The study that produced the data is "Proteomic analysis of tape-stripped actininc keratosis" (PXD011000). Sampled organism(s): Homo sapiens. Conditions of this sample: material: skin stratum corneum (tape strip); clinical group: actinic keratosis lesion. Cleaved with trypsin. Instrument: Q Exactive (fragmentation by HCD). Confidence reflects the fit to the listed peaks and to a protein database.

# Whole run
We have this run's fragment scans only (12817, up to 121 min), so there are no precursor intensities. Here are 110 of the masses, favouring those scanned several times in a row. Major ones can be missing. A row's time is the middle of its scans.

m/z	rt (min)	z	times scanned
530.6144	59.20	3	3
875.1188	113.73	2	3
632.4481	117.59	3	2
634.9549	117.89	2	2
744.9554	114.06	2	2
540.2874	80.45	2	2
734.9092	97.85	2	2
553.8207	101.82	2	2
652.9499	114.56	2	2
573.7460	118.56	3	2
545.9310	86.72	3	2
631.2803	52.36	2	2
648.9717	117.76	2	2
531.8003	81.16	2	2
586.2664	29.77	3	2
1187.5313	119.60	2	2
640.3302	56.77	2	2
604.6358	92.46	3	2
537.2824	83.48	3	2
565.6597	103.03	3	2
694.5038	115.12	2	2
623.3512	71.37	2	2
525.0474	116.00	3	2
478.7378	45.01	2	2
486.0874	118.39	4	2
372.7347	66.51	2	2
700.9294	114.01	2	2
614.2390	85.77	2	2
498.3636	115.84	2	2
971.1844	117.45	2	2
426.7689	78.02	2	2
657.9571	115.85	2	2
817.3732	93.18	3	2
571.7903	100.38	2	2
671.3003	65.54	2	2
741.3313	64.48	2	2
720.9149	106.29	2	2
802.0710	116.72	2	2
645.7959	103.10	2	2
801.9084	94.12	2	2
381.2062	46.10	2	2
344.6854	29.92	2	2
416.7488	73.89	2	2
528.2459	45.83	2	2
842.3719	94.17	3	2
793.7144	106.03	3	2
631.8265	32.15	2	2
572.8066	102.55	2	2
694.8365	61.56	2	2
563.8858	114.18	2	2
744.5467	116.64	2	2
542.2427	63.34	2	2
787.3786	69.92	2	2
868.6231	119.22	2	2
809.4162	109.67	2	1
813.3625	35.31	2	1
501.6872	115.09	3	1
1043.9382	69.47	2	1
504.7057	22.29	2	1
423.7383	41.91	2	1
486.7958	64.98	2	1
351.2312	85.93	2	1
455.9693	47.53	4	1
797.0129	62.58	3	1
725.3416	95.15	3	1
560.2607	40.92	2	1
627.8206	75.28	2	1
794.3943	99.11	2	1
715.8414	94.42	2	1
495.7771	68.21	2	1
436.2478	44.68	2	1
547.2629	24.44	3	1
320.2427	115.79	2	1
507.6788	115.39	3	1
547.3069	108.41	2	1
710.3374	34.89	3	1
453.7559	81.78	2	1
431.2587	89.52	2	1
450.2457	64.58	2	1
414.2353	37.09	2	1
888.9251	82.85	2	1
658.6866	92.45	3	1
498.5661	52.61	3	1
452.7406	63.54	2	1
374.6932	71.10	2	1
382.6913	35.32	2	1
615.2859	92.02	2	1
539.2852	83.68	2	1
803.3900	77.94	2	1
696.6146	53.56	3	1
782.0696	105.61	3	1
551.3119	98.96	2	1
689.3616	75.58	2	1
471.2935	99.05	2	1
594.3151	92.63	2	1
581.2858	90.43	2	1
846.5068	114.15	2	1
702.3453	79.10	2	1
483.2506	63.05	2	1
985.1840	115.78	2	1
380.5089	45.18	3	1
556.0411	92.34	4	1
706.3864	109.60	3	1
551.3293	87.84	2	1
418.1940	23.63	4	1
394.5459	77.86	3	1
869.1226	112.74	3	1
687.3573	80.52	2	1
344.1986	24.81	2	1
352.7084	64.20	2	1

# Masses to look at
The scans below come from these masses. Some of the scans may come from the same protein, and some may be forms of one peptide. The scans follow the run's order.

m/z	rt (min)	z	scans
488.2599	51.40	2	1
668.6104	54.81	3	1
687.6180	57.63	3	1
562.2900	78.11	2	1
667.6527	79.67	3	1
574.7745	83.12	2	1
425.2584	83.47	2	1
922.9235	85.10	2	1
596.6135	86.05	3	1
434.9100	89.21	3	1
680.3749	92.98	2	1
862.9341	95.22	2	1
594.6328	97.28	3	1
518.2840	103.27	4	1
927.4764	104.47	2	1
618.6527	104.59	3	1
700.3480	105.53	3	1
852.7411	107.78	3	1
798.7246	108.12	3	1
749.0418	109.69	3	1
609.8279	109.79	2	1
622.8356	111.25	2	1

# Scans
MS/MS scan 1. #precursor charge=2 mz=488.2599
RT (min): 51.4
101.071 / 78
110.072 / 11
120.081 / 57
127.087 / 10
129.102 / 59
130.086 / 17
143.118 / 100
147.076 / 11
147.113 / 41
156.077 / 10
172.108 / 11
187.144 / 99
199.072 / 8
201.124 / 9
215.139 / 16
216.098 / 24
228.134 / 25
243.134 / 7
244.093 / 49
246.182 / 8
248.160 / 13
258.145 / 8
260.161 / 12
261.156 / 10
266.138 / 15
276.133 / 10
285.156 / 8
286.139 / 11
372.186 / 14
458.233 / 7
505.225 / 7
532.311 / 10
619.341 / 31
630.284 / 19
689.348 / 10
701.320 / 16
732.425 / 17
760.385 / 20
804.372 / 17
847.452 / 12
Suggested sequence: [Carbamidomethyl]-ADISGNITK (80%); alternatively DQLKENTK (5%)
Source protein: Glycolipid transfer protein (GLTP, Q9NZD2), if the peptide is right
Labelled peaks (first sequence):
147.113,y1 +K
248.160,y2 +T
532.311,y5 +GNI
619.341,y6 +S
732.425,y7 +I
847.452,y8 +D
244.093,b2 +[Carbamidomethyl]-AD
129.102,y1-H2O
130.086,y1-NH3
258.145,y5-NH3++
101.071,a1
216.098,a2
285.156,internal-GNI
372.186,internal-ISGN

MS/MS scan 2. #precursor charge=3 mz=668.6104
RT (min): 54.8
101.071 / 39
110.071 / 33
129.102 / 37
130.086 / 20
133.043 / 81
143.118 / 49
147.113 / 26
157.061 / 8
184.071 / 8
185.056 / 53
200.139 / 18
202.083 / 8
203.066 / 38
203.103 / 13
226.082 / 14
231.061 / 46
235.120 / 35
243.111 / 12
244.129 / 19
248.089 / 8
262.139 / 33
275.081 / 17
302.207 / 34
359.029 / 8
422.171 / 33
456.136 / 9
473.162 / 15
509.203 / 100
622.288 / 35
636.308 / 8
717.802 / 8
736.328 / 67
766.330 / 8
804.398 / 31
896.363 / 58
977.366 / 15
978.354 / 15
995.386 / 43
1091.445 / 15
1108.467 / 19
Suggested sequence: DDQNPHSSNIC[Carbamidomethyl]NISC[Carbamidomethyl]DK (99%)
Source protein: Alpha-lactalbumin (LALBA, P00711, Bos taurus), a common contaminant
Labelled peaks:
147.113,y1 +K
262.139,y2 +D
422.171,y3 +C[Carbamidomethyl]
509.203,y4 +S
622.288,y5 +I
736.328,y6 +N
896.363,y7 +C[Carbamidomethyl]
717.802,y12++
766.330,y13++ +P
231.061,b2 +DD
473.162,b4 +QN
995.386,b9
1108.467,b10 +I
129.102,y1-H2O
130.086,y1-NH3
244.129,y2-H2O
456.136,b4-NH3
977.366,b9-H2O
978.354,b9-NH3
1091.445,b10-NH3
203.066,a2
184.071,internal-SN-H2O
202.083,internal-SN
235.120,internal-PH
243.111,internal-QN
275.081,internal-C[Carbamidomethyl]N
636.308,internal-PHSSNI
101.071,Imm-Q
110.071,Imm-H
133.043,Imm-C(cam)

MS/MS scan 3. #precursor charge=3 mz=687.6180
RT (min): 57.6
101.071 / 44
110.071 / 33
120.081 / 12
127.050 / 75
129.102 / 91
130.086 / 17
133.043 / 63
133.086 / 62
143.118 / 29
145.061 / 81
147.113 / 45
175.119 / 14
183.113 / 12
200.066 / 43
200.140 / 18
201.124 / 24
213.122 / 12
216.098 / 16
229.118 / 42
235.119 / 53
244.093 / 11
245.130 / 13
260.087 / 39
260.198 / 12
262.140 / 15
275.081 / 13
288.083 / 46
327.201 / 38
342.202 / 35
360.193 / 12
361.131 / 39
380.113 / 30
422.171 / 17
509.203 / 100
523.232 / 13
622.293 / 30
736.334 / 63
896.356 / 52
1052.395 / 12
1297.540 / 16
Compared with scan 2, the neutral mass is about 57.02 Da heavier. Shared peaks include that scan's y1, y2, y3, y4, y5, y6 and y7. Shifted by that mass: that scan's b2 to 288.083, b9 to 1052.395.
Suggested sequence: [Carbamidomethyl]-DDQNPHSSNIC[Carbamidomethyl]NISC[Carbamidomethyl]DK (70%)
Source protein: Alpha-lactalbumin (LALBA, P00711, Bos taurus), a common contaminant, if the peptide is right
Labelled peaks:
147.113,y1 +K
262.140,y2 +D
422.171,y3 +C[Carbamidomethyl]
509.203,y4 +S
622.293,y5 +I
736.334,y6 +N
896.356,y7 +C[Carbamidomethyl]
1297.540,y11
288.083,b2 +[Carbamidomethyl]-DD
1052.395,b9
129.102,y1-H2O
130.086,y1-NH3
145.061,a1
260.087,a2
183.113,internal-IS-H2O
201.124,internal-IS
216.098,internal-DQ-CO
235.119,internal-PH
244.093,internal-DQ
275.081,internal-C[Carbamidomethyl]N
101.071,Imm-Q
110.071,Imm-H
133.043,Imm-C(cam)

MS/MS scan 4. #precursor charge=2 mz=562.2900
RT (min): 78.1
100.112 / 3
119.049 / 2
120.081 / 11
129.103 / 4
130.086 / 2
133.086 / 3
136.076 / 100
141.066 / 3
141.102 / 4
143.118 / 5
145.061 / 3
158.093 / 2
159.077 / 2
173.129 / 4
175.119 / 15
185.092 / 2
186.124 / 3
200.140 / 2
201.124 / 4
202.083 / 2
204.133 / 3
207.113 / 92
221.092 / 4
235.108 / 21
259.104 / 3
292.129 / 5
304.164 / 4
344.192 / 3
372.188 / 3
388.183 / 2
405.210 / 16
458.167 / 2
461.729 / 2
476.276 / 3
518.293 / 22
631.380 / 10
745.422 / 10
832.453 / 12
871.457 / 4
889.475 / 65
Suggested sequence: AYGSNLLTER (99%)
Source protein: Gamma-glutamylcyclotransferase (GGCT, O75223)
Labelled peaks:
175.119,y1 +R
304.164,y2 +E
405.210,y3 +T
518.293,y4 +L
631.380,y5 +L
745.422,y6 +N
832.453,y7 +S
889.475,y8 +G
235.108,b2 +AY
292.129,b3 +G
158.093,y1-NH3
388.183,y3-NH3
871.457,y8-H2O
207.113,a2
145.061,internal-GS
202.083,internal-SN
221.092,internal-YG
259.104,internal-GSN
372.188,internal-GSNL
136.076,Imm-Y

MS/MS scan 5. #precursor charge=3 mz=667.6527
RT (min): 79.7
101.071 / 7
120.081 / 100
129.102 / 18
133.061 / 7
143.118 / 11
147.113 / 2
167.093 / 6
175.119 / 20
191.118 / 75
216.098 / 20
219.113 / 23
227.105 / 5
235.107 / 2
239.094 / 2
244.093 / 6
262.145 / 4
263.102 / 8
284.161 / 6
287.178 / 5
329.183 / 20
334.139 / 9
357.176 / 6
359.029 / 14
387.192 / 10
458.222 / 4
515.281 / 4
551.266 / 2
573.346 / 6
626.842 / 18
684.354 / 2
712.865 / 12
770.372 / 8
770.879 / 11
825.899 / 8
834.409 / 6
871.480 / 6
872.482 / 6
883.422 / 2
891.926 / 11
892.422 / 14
Suggested sequence: AFDQDGDGH[Carbamidomethyl]ITVDELRR (60%); alternatively AFDQDGDGHITVD[Carbamidomethyl]ELRR (5%)
Source protein: Calmodulin-like protein 5 (CALML5, Q9NZT1), if the peptide is right
Labelled peaks (first sequence):
175.119,y1 +R
573.346,y4 +ELR
287.178,y4++
626.842,y10++
684.354,y11++ +D
712.865,y12++ +G
770.372,y13++ +D
834.409,y14++ +Q
891.926,y15++ +D
219.113,b2 +AF
334.139,b3 +D
825.899,y14-NH3++
883.422,y15-NH3++
191.118,a2
216.098,internal-DQ-CO
235.107,internal-FD-CO
244.093,internal-DQ
263.102,internal-FD
101.071,Imm-Q
120.081,Imm-F
770.879,y13++ isotope
892.422,y15++ isotope

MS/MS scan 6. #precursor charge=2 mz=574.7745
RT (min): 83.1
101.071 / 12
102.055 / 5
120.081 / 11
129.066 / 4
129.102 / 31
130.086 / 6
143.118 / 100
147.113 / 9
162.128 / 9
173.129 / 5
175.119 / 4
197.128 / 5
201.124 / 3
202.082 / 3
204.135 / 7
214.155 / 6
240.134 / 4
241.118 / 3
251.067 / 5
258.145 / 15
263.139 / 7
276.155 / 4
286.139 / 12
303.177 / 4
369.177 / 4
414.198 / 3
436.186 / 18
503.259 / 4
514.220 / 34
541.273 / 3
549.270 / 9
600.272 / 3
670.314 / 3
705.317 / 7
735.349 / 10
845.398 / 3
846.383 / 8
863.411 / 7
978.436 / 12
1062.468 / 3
Suggested sequence: [Carbamidomethyl]-LDQWLC[Carbamidomethyl]EK (85%)
Source protein: Alpha-lactalbumin (LALBA, P00711, Bos taurus), a common contaminant
Labelled peaks:
147.113,y1 +K
276.155,y2 +E
436.186,y3 +C[Carbamidomethyl]
549.270,y4 +L
735.349,y5 +W
863.411,y6 +Q
978.436,y7 +D
286.139,b2 +[Carbamidomethyl]-LD
414.198,b3 +Q
600.272,b4 +W
129.102,y1-H2O
130.086,y1-NH3
845.398,y6-H2O
846.383,y6-NH3
143.118,a1
258.145,a2
101.071,Imm-Q
102.055,Imm-E

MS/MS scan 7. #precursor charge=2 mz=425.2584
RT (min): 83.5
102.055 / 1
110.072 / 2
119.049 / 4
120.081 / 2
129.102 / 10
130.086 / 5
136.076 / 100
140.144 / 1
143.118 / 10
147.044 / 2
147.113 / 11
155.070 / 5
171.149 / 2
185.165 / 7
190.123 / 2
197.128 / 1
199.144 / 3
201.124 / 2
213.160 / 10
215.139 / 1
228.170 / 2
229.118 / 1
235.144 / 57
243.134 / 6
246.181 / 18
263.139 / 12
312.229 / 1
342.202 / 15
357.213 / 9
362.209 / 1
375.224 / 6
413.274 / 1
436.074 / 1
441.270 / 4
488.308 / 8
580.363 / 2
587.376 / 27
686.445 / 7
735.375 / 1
Suggested sequence: YVVIEVK (99%)
Source protein: Gamma-glutamylcyclotransferase (GGCT, O75223)
Labelled peaks:
147.113,y1 +K
246.181,y2 +V
375.224,y3 +E
488.308,y4 +I
587.376,y5 +V
686.445,y6 +V
263.139,b2 +YV
362.209,b3 +V
129.102,y1-H2O
130.086,y1-NH3
228.170,y2-H2O
357.213,y3-H2O
235.144,a2
171.149,internal-VV-CO
185.165,internal-VI-CO
199.144,internal-VV
201.124,internal-EV-CO
213.160,internal-VI
215.139,internal-IE-CO
229.118,internal-EV
243.134,internal-IE
312.229,internal-VVI
342.202,internal-VIE
441.270,internal-VVIE
102.055,Imm-E
136.076,Imm-Y

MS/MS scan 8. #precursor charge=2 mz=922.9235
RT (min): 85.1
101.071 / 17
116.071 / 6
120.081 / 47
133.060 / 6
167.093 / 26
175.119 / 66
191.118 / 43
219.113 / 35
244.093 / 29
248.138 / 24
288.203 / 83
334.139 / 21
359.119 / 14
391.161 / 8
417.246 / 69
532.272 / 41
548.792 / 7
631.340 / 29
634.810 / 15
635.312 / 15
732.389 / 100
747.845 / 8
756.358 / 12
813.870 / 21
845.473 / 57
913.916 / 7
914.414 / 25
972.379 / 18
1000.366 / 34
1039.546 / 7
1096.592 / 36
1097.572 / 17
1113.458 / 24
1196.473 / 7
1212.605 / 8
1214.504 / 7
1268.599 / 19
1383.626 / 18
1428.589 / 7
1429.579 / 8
Suggested sequence: AFDQDGDGH[Carbamidomethyl]ITVDELR (75%)
Source protein: Calmodulin-like protein 5 (CALML5, Q9NZT1), if the peptide is right
Labelled peaks:
175.119,y1 +R
288.203,y2 +L
417.246,y3 +E
532.272,y4 +D
631.340,y5 +V
732.389,y6 +T
845.473,y7 +I
1039.546,y8 +H[Carbamidomethyl]
548.792,y9++ +G
634.810,y11++ +GD
756.358,y13++ +QD
813.870,y14++ +D
219.113,b2 +AF
334.139,b3 +D
1000.366,b9
1113.458,b10 +I
1214.504,b11 +T
1428.589,b13 +VD
747.845,y13-NH3++
191.118,a2
972.379,a9
913.916,p-H2O++
914.414,p-NH3++
244.093,internal-DQ
359.119,internal-DQD
391.161,internal-FDQ
101.071,Imm-Q
120.081,Imm-F
635.312,y11++ isotope

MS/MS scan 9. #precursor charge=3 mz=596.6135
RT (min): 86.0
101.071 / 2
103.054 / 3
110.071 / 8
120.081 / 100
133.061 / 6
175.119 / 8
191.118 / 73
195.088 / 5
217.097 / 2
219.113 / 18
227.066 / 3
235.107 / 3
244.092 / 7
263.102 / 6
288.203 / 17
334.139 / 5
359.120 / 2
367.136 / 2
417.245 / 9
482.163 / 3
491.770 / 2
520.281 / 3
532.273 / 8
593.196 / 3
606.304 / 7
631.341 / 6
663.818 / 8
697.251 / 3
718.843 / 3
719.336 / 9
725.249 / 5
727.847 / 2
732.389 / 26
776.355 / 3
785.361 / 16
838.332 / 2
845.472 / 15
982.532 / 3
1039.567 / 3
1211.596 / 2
Suggested sequence: AFDQDGDGHITVDELR (99%)
Source protein: Calmodulin-like protein 5 (CALML5, Q9NZT1)
Labelled peaks:
175.119,y1 +R
288.203,y2 +L
417.245,y3 +E
532.273,y4 +D
631.341,y5 +V
732.389,y6 +T
845.472,y7 +I
982.532,y8 +H
491.770,y8++
520.281,y9++ +G
1211.596,y11 +GD
606.304,y11++
663.818,y12++ +D
727.847,y13++ +Q
785.361,y14++ +D
219.113,b2 +AF
334.139,b3 +D
718.843,y13-H2O++
719.336,y13-NH3++
776.355,y14-H2O++
191.118,a2
195.088,internal-GH
235.107,internal-FD-CO
244.092,internal-DQ
263.102,internal-FD
359.120,internal-DQD
367.136,internal-GDGH
101.071,Imm-Q
110.071,Imm-H
120.081,Imm-F

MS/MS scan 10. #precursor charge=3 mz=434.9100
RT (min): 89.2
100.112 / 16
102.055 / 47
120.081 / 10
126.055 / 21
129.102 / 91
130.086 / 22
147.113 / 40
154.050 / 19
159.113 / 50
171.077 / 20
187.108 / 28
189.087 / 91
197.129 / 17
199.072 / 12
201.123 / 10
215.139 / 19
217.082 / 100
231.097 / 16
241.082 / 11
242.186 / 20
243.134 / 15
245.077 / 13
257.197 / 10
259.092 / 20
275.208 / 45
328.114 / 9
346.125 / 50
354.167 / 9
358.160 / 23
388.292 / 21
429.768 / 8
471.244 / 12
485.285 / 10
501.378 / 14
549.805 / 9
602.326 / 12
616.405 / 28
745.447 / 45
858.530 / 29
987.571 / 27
Suggested sequence: VSEEIEDIIKK (99%)
Source protein: Gamma-glutamylcyclotransferase (GGCT, O75223)
Labelled peaks:
147.113,y1 +K
275.208,y2 +K
388.292,y3 +I
501.378,y4 +I
616.405,y5 +D
745.447,y6 +E
858.530,y7 +I
429.768,y7++
987.571,y8 +E
602.326,y10++ +SE
187.108,b2 +VS
129.102,y1-H2O
130.086,y1-NH3
257.197,y2-H2O
485.285,y8-H2O++
549.805,y9-H2O++
159.113,a2
328.114,internal-SEE-H2O
346.125,internal-SEE
358.160,internal-IED
471.244,internal-IEDI
102.055,Imm-E

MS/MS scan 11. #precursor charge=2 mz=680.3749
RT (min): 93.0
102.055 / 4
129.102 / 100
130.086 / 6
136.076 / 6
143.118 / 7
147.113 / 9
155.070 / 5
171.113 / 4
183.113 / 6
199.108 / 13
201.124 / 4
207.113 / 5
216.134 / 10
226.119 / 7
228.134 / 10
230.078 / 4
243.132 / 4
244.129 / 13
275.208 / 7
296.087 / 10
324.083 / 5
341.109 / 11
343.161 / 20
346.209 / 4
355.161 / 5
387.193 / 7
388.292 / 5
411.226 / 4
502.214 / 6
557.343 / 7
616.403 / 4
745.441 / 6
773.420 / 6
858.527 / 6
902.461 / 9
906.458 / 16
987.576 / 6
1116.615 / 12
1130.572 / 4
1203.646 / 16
Compared with scan 10, the neutral mass is about 57.03 Da heavier. The peaks in common include scan 10's y1, y2, y3, y5, y6, y7 and y8. Shifted by that mass: that scan's b2 to 244.129.
Suggested sequence: [Carbamidomethyl]-VSEEIEDIIKK (85%)
Source protein: Gamma-glutamylcyclotransferase (GGCT, O75223)
Labelled peaks:
147.113,y1 +K
275.208,y2 +K
388.292,y3 +I
616.403,y5 +DI
745.441,y6 +E
858.527,y7 +I
987.576,y8 +E
1116.615,y9 +E
1203.646,y10 +S
244.129,b2 +[Carbamidomethyl]-VS
502.214,b4 +EE
130.086,y1-NH3
226.119,b2-H2O
355.161,b3-H2O
129.102,a1
216.134,a2
243.132,internal-EI
102.055,Imm-E

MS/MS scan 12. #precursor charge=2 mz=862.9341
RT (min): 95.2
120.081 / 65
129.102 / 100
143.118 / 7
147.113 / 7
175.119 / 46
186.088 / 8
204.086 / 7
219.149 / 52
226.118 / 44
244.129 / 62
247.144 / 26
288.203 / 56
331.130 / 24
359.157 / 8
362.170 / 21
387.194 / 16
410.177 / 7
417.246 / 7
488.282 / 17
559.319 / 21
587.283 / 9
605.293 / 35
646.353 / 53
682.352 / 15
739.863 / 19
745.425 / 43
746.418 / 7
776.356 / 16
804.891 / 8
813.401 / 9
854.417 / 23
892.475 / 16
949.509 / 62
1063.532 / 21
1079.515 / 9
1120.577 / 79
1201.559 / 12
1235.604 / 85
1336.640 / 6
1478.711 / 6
Suggested sequence: VFDKDGNGFVSAAELR (99%)
Source protein: Calmodulin-like protein 3 (CALML3, P27482)
Labelled peaks:
175.119,y1 +R
288.203,y2 +L
417.246,y3 +E
488.282,y4 +A
559.319,y5 +A
646.353,y6 +S
745.425,y7 +V
949.509,y9 +GF
1120.577,y11 +GN
1235.604,y12 +D
682.352,y13++ +K
1478.711,y14 +D
739.863,y14++
813.401,y15++ +F
247.144,b2 +VF
362.170,b3 +D
605.293,b5 +KD
776.356,b7 +GN
1079.515,b10 +GFV
804.891,y15-NH3++
587.283,b5-H2O
219.149,a2
854.417,p-NH3++
244.129,internal-DK
359.157,internal-DKD
120.081,Imm-F

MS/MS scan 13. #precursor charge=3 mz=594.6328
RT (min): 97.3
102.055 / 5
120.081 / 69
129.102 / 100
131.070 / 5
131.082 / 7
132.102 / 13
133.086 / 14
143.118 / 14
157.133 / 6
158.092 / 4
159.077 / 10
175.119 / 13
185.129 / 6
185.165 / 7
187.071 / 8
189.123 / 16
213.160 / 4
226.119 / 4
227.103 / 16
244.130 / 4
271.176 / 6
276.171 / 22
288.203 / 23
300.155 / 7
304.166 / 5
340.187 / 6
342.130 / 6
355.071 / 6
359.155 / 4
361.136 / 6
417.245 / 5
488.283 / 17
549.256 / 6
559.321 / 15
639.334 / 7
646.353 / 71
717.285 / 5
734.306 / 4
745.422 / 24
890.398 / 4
Compared with scan 12, the neutral mass is about 57.02 Da heavier. The peaks in common include scan 12's y1, y2, y3, y4, y5, y6 and y7. Shifted by that mass: scan 12's b2 to 304.166.
Suggested sequence: [Carbamidomethyl]-VFDKDGNGFVSAAELR (70%)
Source protein: Calmodulin-like protein 3 (CALML3, P27482), if the peptide is right
Labelled peaks:
175.119,y1 +R
288.203,y2 +L
417.245,y3 +E
488.283,y4 +A
559.321,y5 +A
646.353,y6 +S
745.422,y7 +V
304.166,b2 +[Carbamidomethyl]-VF
890.398,b8
158.092,y1-NH3
271.176,y2-NH3
129.102,a1
276.171,a2
131.082,internal-SA-CO
159.077,internal-SA
244.130,internal-DK
359.155,internal-DKD
102.055,Imm-E
120.081,Imm-F

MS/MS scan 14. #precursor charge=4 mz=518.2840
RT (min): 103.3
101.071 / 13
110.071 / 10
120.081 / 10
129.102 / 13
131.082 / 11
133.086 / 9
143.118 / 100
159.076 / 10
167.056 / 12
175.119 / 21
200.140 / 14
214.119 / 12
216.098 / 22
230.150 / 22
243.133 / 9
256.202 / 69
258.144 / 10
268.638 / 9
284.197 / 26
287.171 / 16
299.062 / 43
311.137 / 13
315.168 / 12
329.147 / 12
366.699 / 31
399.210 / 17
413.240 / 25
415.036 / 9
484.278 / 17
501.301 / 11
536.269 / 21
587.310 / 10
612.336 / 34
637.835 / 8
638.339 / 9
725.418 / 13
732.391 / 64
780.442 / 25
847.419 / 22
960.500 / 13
Suggested sequence: [Carbamidomethyl]-LLEAQIATGGVIDPVHSHR (75%)
Source protein: Epiplakin (EPPK1, P58107) (or a close relative), if the peptide is right
Labelled peaks:
175.119,y1 +R
399.210,y3 +SH
536.269,y4 +H
268.638,y4++
732.391,y6 +PV
366.699,y6++
847.419,y7 +D
960.500,y8 +I
587.310,y11++ +GGV
637.835,y12++ +T
284.197,b2 +[Carbamidomethyl]-LL
413.240,b3 +E
484.278,b4 +A
612.336,b5 +Q
725.418,b6 +I
143.118,a1
256.202,a2
131.082,internal-TG-CO
159.076,internal-TG
214.119,internal-GGV
216.098,internal-TGG
243.133,internal-LE
311.137,internal-EAQ-H2O
315.168,internal-TGGV
329.147,internal-EAQ
101.071,Imm-Q
110.071,Imm-H
638.339,y12++ isotope

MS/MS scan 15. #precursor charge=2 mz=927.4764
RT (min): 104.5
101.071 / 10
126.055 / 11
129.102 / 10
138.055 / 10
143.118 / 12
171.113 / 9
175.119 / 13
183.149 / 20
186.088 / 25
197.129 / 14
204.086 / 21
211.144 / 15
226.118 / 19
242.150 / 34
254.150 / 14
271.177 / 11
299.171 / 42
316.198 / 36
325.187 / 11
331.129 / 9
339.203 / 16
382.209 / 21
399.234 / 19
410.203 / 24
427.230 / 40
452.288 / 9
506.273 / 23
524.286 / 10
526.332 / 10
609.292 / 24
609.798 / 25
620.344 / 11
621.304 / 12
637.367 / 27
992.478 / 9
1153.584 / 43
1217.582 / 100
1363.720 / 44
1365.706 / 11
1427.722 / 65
Suggested sequence: AGLGQPLPQEELDAM[Oxidation]IR (99%)
Source protein: Calmodulin-like protein 5 (CALML5, Q9NZT1)
Labelled peaks:
175.119,y1 +R
506.273,y4 +AM[Oxidation]I
621.304,y5 +D
992.478,y8 +EEL
1217.582,y10 +PQ
609.292,y10++
1427.722,y12 +PL
242.150,b3 +AGL
299.171,b4 +G
427.230,b5 +Q
524.286,b6 +P
637.367,b7 +L
271.177,y2-NH3
1153.584,y10-CH4SO
1363.720,y12-CH4SO
410.203,b5-NH3
620.344,b7-NH3
101.071,a2
399.234,a5
143.118,internal-GL-CO
171.113,internal-GL
183.149,internal-PL-CO
186.088,internal-GQ
211.144,internal-PL
226.118,internal-QP
339.203,internal-QPL
609.798,y10++ isotope

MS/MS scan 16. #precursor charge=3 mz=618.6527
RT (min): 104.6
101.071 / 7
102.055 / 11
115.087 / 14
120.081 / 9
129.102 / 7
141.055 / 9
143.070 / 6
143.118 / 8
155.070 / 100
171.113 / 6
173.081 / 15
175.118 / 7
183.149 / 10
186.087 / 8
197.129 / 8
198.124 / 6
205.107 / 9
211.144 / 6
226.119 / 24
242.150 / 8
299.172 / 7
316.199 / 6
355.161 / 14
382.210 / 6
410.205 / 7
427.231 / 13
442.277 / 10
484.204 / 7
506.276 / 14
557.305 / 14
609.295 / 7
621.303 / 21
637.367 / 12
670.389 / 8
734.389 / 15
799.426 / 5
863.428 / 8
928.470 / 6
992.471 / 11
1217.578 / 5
The same neutral mass as scan 15, at another charge and at about the same time. Recurring here: scan 15's b5, b7, y1, y4, y5, y8, y10 and y10++.
Suggested sequence: AGLGQPLPQEELDAM[Oxidation]IR (99%)
Source protein: Calmodulin-like protein 5 (CALML5, Q9NZT1)
Labelled peaks:
175.118,y1 +R
506.276,y4 +AM[Oxidation]I
621.303,y5 +D
734.389,y6 +L
863.428,y7 +E
992.471,y8 +E
1217.578,y10 +PQ
609.295,y10++
242.150,b3 +AGL
299.172,b4 +G
427.231,b5 +Q
637.367,b7 +PL
442.277,y4-CH4SO
557.305,y5-CH4SO
670.389,y6-CH4SO
799.426,y7-CH4SO
928.470,y8-CH4SO
410.205,b5-NH3
101.071,a2
355.161,internal-PQE
484.204,internal-PQEE
102.055,Imm-E

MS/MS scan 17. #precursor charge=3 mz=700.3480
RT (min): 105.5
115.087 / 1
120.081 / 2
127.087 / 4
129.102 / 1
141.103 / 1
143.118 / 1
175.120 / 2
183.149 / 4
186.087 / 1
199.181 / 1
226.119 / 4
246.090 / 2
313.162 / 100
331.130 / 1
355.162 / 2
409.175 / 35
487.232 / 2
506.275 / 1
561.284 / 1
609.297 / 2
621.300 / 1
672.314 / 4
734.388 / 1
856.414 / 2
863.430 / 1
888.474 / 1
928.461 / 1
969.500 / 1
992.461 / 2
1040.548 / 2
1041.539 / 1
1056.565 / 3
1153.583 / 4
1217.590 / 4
Suggested sequence: [Carbamyl]-AMAGLGQPLPQEELDAM[Oxidation]IR (40%)
Source protein: Calmodulin-like protein 5 (CALML5, Q9NZT1), if the peptide is right
Labelled peaks:
175.120,y1 +R
506.275,y4 +AM[Oxidation]I
621.300,y5 +D
734.388,y6 +L
863.430,y7 +E
992.461,y8 +E
1217.590,y10 +PQ
609.297,y10++
246.090,b2 +[Carbamyl]-AM
487.232,b5 +AGL
672.314,b7 +GQ
1153.583,y10-CH4SO

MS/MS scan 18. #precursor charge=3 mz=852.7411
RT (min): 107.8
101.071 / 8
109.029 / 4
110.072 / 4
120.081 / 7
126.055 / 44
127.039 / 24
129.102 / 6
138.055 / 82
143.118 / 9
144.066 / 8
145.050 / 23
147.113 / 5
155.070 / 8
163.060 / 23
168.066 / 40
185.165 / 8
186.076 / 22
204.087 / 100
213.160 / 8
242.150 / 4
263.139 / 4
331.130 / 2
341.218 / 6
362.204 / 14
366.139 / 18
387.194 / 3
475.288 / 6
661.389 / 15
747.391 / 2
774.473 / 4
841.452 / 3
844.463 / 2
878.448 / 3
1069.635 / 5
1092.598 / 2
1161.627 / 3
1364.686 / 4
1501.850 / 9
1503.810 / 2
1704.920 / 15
Suggested sequence: VLQC[Carbamidomethyl]LN[Glycan:HexNAc2Hex4]ISVLSQK (90%)
Source protein: Kallikrein-5 (KLK5, Q9Y337)
Labelled peaks:
147.113,y1 +K
362.204,y3 +SQ
475.288,y4 +L
661.389,y6 +SV
774.473,y7 +I
1161.627,y10 +C[Carbamidomethyl]LN
213.160,b2 +VL
341.218,b3 +Q
129.102,y1-H2O
185.165,a2
138.055,ox HexNAc fragment
144.066,ox HexNAc fragment
168.066,ox HexNAc-2H2O
186.076,ox HexNAc-H2O
204.087,ox HexNAc
366.139,ox HexHexNAc
1501.850,Y0
1704.920,Y1
242.150,internal-LQ
101.071,Imm-Q

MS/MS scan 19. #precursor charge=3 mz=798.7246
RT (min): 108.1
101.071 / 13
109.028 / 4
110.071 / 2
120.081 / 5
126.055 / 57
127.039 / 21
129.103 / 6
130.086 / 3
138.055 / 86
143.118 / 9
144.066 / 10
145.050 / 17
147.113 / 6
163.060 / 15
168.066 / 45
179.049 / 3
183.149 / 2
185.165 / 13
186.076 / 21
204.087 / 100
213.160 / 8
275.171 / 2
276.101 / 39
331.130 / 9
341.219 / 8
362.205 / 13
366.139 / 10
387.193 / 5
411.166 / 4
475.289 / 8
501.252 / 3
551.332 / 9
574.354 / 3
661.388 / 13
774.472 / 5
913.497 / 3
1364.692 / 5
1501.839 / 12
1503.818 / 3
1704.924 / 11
Suggested sequence: VLQC[Carbamidomethyl]LN[Glycan:HexNAc2Hex3]ISVLSQK (90%)
Source protein: Kallikrein-5 (KLK5, Q9Y337)
Labelled peaks:
147.113,y1 +K
275.171,y2 +Q
362.205,y3 +S
475.289,y4 +L
574.354,y5 +V
661.388,y6 +S
774.472,y7 +I
213.160,b2 +VL
341.219,b3 +Q
501.252,b4 +C[Carbamidomethyl]
129.103,y1-H2O
130.086,y1-NH3
185.165,a2
138.055,ox HexNAc fragment
144.066,ox HexNAc fragment
168.066,ox HexNAc-2H2O
186.076,ox HexNAc-H2O
204.087,ox HexNAc
366.139,ox HexHexNAc
1501.839,Y0
1704.924,Y1
101.071,Imm-Q

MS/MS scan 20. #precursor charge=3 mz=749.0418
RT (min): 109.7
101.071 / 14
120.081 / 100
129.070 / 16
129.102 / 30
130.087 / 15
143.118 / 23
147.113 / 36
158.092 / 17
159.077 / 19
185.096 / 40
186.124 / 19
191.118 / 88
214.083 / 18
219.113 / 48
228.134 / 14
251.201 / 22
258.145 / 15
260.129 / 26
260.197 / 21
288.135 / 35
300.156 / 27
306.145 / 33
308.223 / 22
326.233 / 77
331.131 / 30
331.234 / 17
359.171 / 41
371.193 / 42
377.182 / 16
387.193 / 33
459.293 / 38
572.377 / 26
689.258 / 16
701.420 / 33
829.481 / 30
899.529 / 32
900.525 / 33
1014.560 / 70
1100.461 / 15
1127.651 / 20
Suggested sequence: unidentified

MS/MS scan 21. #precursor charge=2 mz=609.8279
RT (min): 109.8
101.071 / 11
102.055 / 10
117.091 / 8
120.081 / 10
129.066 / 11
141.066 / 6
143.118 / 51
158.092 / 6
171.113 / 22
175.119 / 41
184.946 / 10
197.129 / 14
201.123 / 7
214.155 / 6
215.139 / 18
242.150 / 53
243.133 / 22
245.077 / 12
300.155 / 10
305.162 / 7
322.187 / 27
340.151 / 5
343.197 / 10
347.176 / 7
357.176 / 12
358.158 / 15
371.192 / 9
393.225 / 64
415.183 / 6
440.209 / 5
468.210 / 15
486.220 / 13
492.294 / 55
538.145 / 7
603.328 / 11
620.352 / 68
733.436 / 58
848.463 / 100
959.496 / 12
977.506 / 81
Suggested sequence: AGLEDLQVAFR (99%)
Source protein: Calmodulin-like protein 5 (CALML5, Q9NZT1)
Labelled peaks:
175.119,y1 +R
322.187,y2 +F
393.225,y3 +A
492.294,y4 +V
620.352,y5 +Q
733.436,y6 +L
848.463,y7 +D
977.506,y8 +E
129.066,b2 +AG
242.150,b3 +L
371.192,b4 +E
486.220,b5 +D
158.092,y1-NH3
305.162,y2-NH3
603.328,y5-NH3
959.496,y8-H2O
468.210,b5-H2O
101.071,a2
214.155,a3
343.197,a4
143.118,internal-GL-CO
171.113,internal-GL
215.139,internal-LE-CO
243.133,internal-LE
245.077,internal-ED
300.155,internal-GLE
340.151,internal-LED-H2O
357.176,internal-DLQ
358.158,internal-LED
415.183,internal-GLED
102.055,Imm-E
120.081,Imm-F

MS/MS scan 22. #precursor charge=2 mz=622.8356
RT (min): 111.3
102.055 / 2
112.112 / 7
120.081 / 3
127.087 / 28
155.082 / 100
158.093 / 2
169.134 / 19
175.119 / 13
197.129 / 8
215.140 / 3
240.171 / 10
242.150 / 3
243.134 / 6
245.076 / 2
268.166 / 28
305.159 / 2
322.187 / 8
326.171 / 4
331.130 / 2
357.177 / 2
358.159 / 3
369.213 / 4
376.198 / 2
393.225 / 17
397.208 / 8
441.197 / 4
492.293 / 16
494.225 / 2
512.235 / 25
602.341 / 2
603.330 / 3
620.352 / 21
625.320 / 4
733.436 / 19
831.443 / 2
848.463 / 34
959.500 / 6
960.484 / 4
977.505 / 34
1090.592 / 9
Compared with scan 21, this peptide measures about 26.02 Da heavier. Shared peaks include that scan's y1, y2, y3, y4, y5, y6, y7 and y8. Shifted by that mass: scan 21's b2 to 155.082, b3 to 268.166, b4 to 397.208, b5 to 512.235.
Suggested sequence: [Delta:H(2)C(2)]-AGLEDLQVAFR (90%)
Source protein: Calmodulin-like protein 5 (CALML5, Q9NZT1)
Labelled peaks:
175.119,y1 +R
322.187,y2 +F
393.225,y3 +A
492.293,y4 +V
620.352,y5 +Q
733.436,y6 +L
848.463,y7 +D
977.505,y8 +E
1090.592,y9 +L
155.082,b2 +[Delta:H(2)C(2)]-AG
268.166,b3 +L
397.208,b4 +E
512.235,b5 +D
625.320,b6 +L
158.093,y1-NH3
305.159,y2-NH3
376.198,y3-NH3
603.330,y5-NH3
831.443,y7-NH3
959.500,y8-H2O
960.484,y8-NH3
494.225,b5-H2O
127.087,a2
240.171,a3
369.213,a4
215.140,internal-LE-CO
242.150,internal-LQ
243.134,internal-LE
245.076,internal-ED
357.177,internal-DLQ
358.159,internal-LED
102.055,Imm-E
120.081,Imm-F

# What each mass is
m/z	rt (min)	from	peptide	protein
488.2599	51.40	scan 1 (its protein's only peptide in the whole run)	[Carbamidomethyl]-ADISGNITK (uncertain)	GLTP, if the peptide is right (rests on one peptide)
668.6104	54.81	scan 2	DDQNPHSSNIC[Carbamidomethyl]NISC[Carbamidomethyl]DK	LALBA of Bos taurus, a contaminant
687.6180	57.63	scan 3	[Carbamidomethyl]-DDQNPHSSNIC[Carbamidomethyl]NISC[Carbamidomethyl]DK (uncertain)	LALBA of Bos taurus, a contaminant, if the peptide is right
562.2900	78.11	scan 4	AYGSNLLTER	GGCT
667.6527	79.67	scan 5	AFDQDGDGH[Carbamidomethyl]ITVDELRR (uncertain)	CALML5, if the peptide is right
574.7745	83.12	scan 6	[Carbamidomethyl]-LDQWLC[Carbamidomethyl]EK	LALBA of Bos taurus, a contaminant
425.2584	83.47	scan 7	YVVIEVK	GGCT
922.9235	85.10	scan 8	AFDQDGDGH[Carbamidomethyl]ITVDELR (uncertain)	CALML5, if the peptide is right
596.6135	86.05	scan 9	AFDQDGDGHITVDELR	CALML5
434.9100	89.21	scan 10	VSEEIEDIIKK	GGCT
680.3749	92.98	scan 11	[Carbamidomethyl]-VSEEIEDIIKK	GGCT
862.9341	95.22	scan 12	VFDKDGNGFVSAAELR	CALML3
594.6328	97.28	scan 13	[Carbamidomethyl]-VFDKDGNGFVSAAELR (uncertain)	CALML3, if the peptide is right
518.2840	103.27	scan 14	[Carbamidomethyl]-LLEAQIATGGVIDPVHSHR (uncertain)	EPPK1 (or a close relative), if the peptide is right
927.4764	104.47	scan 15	AGLGQPLPQEELDAM[Oxidation]IR	CALML5
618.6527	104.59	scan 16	AGLGQPLPQEELDAM[Oxidation]IR	CALML5
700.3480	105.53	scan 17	[Carbamyl]-AMAGLGQPLPQEELDAM[Oxidation]IR (only a guess)	CALML5, if the peptide is right
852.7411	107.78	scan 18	VLQC[Carbamidomethyl]LN[Glycan:HexNAc2Hex4]ISVLSQK	KLK5
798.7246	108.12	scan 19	VLQC[Carbamidomethyl]LN[Glycan:HexNAc2Hex3]ISVLSQK	KLK5
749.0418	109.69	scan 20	unassigned	-
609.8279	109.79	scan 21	AGLEDLQVAFR	CALML5
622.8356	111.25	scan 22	[Delta:H(2)C(2)]-AGLEDLQVAFR	CALML5

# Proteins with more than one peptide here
- Scans 2 and 6: 2 peptides of Alpha-lactalbumin (LALBA, P00711, Bos taurus), a common contaminant. These scans cover residues 82-98 and 134-141 of its 142 residues. Scan 3 may belong here too.
- Scans 4, 7, 10 and 11: 3 peptides of Gamma-glutamylcyclotransferase (GGCT, O75223). These scans cover residues 21-30, 105-111 and 172-182 of its 188 residues.
- Scans 9, 15, 16, 21 and 22: 3 peptides of Calmodulin-like protein 5 (CALML5, Q9NZT1). These scans cover residues 78-104 and 108-124 of its 146 residues. Scans 5, 8 and 17 may belong here too.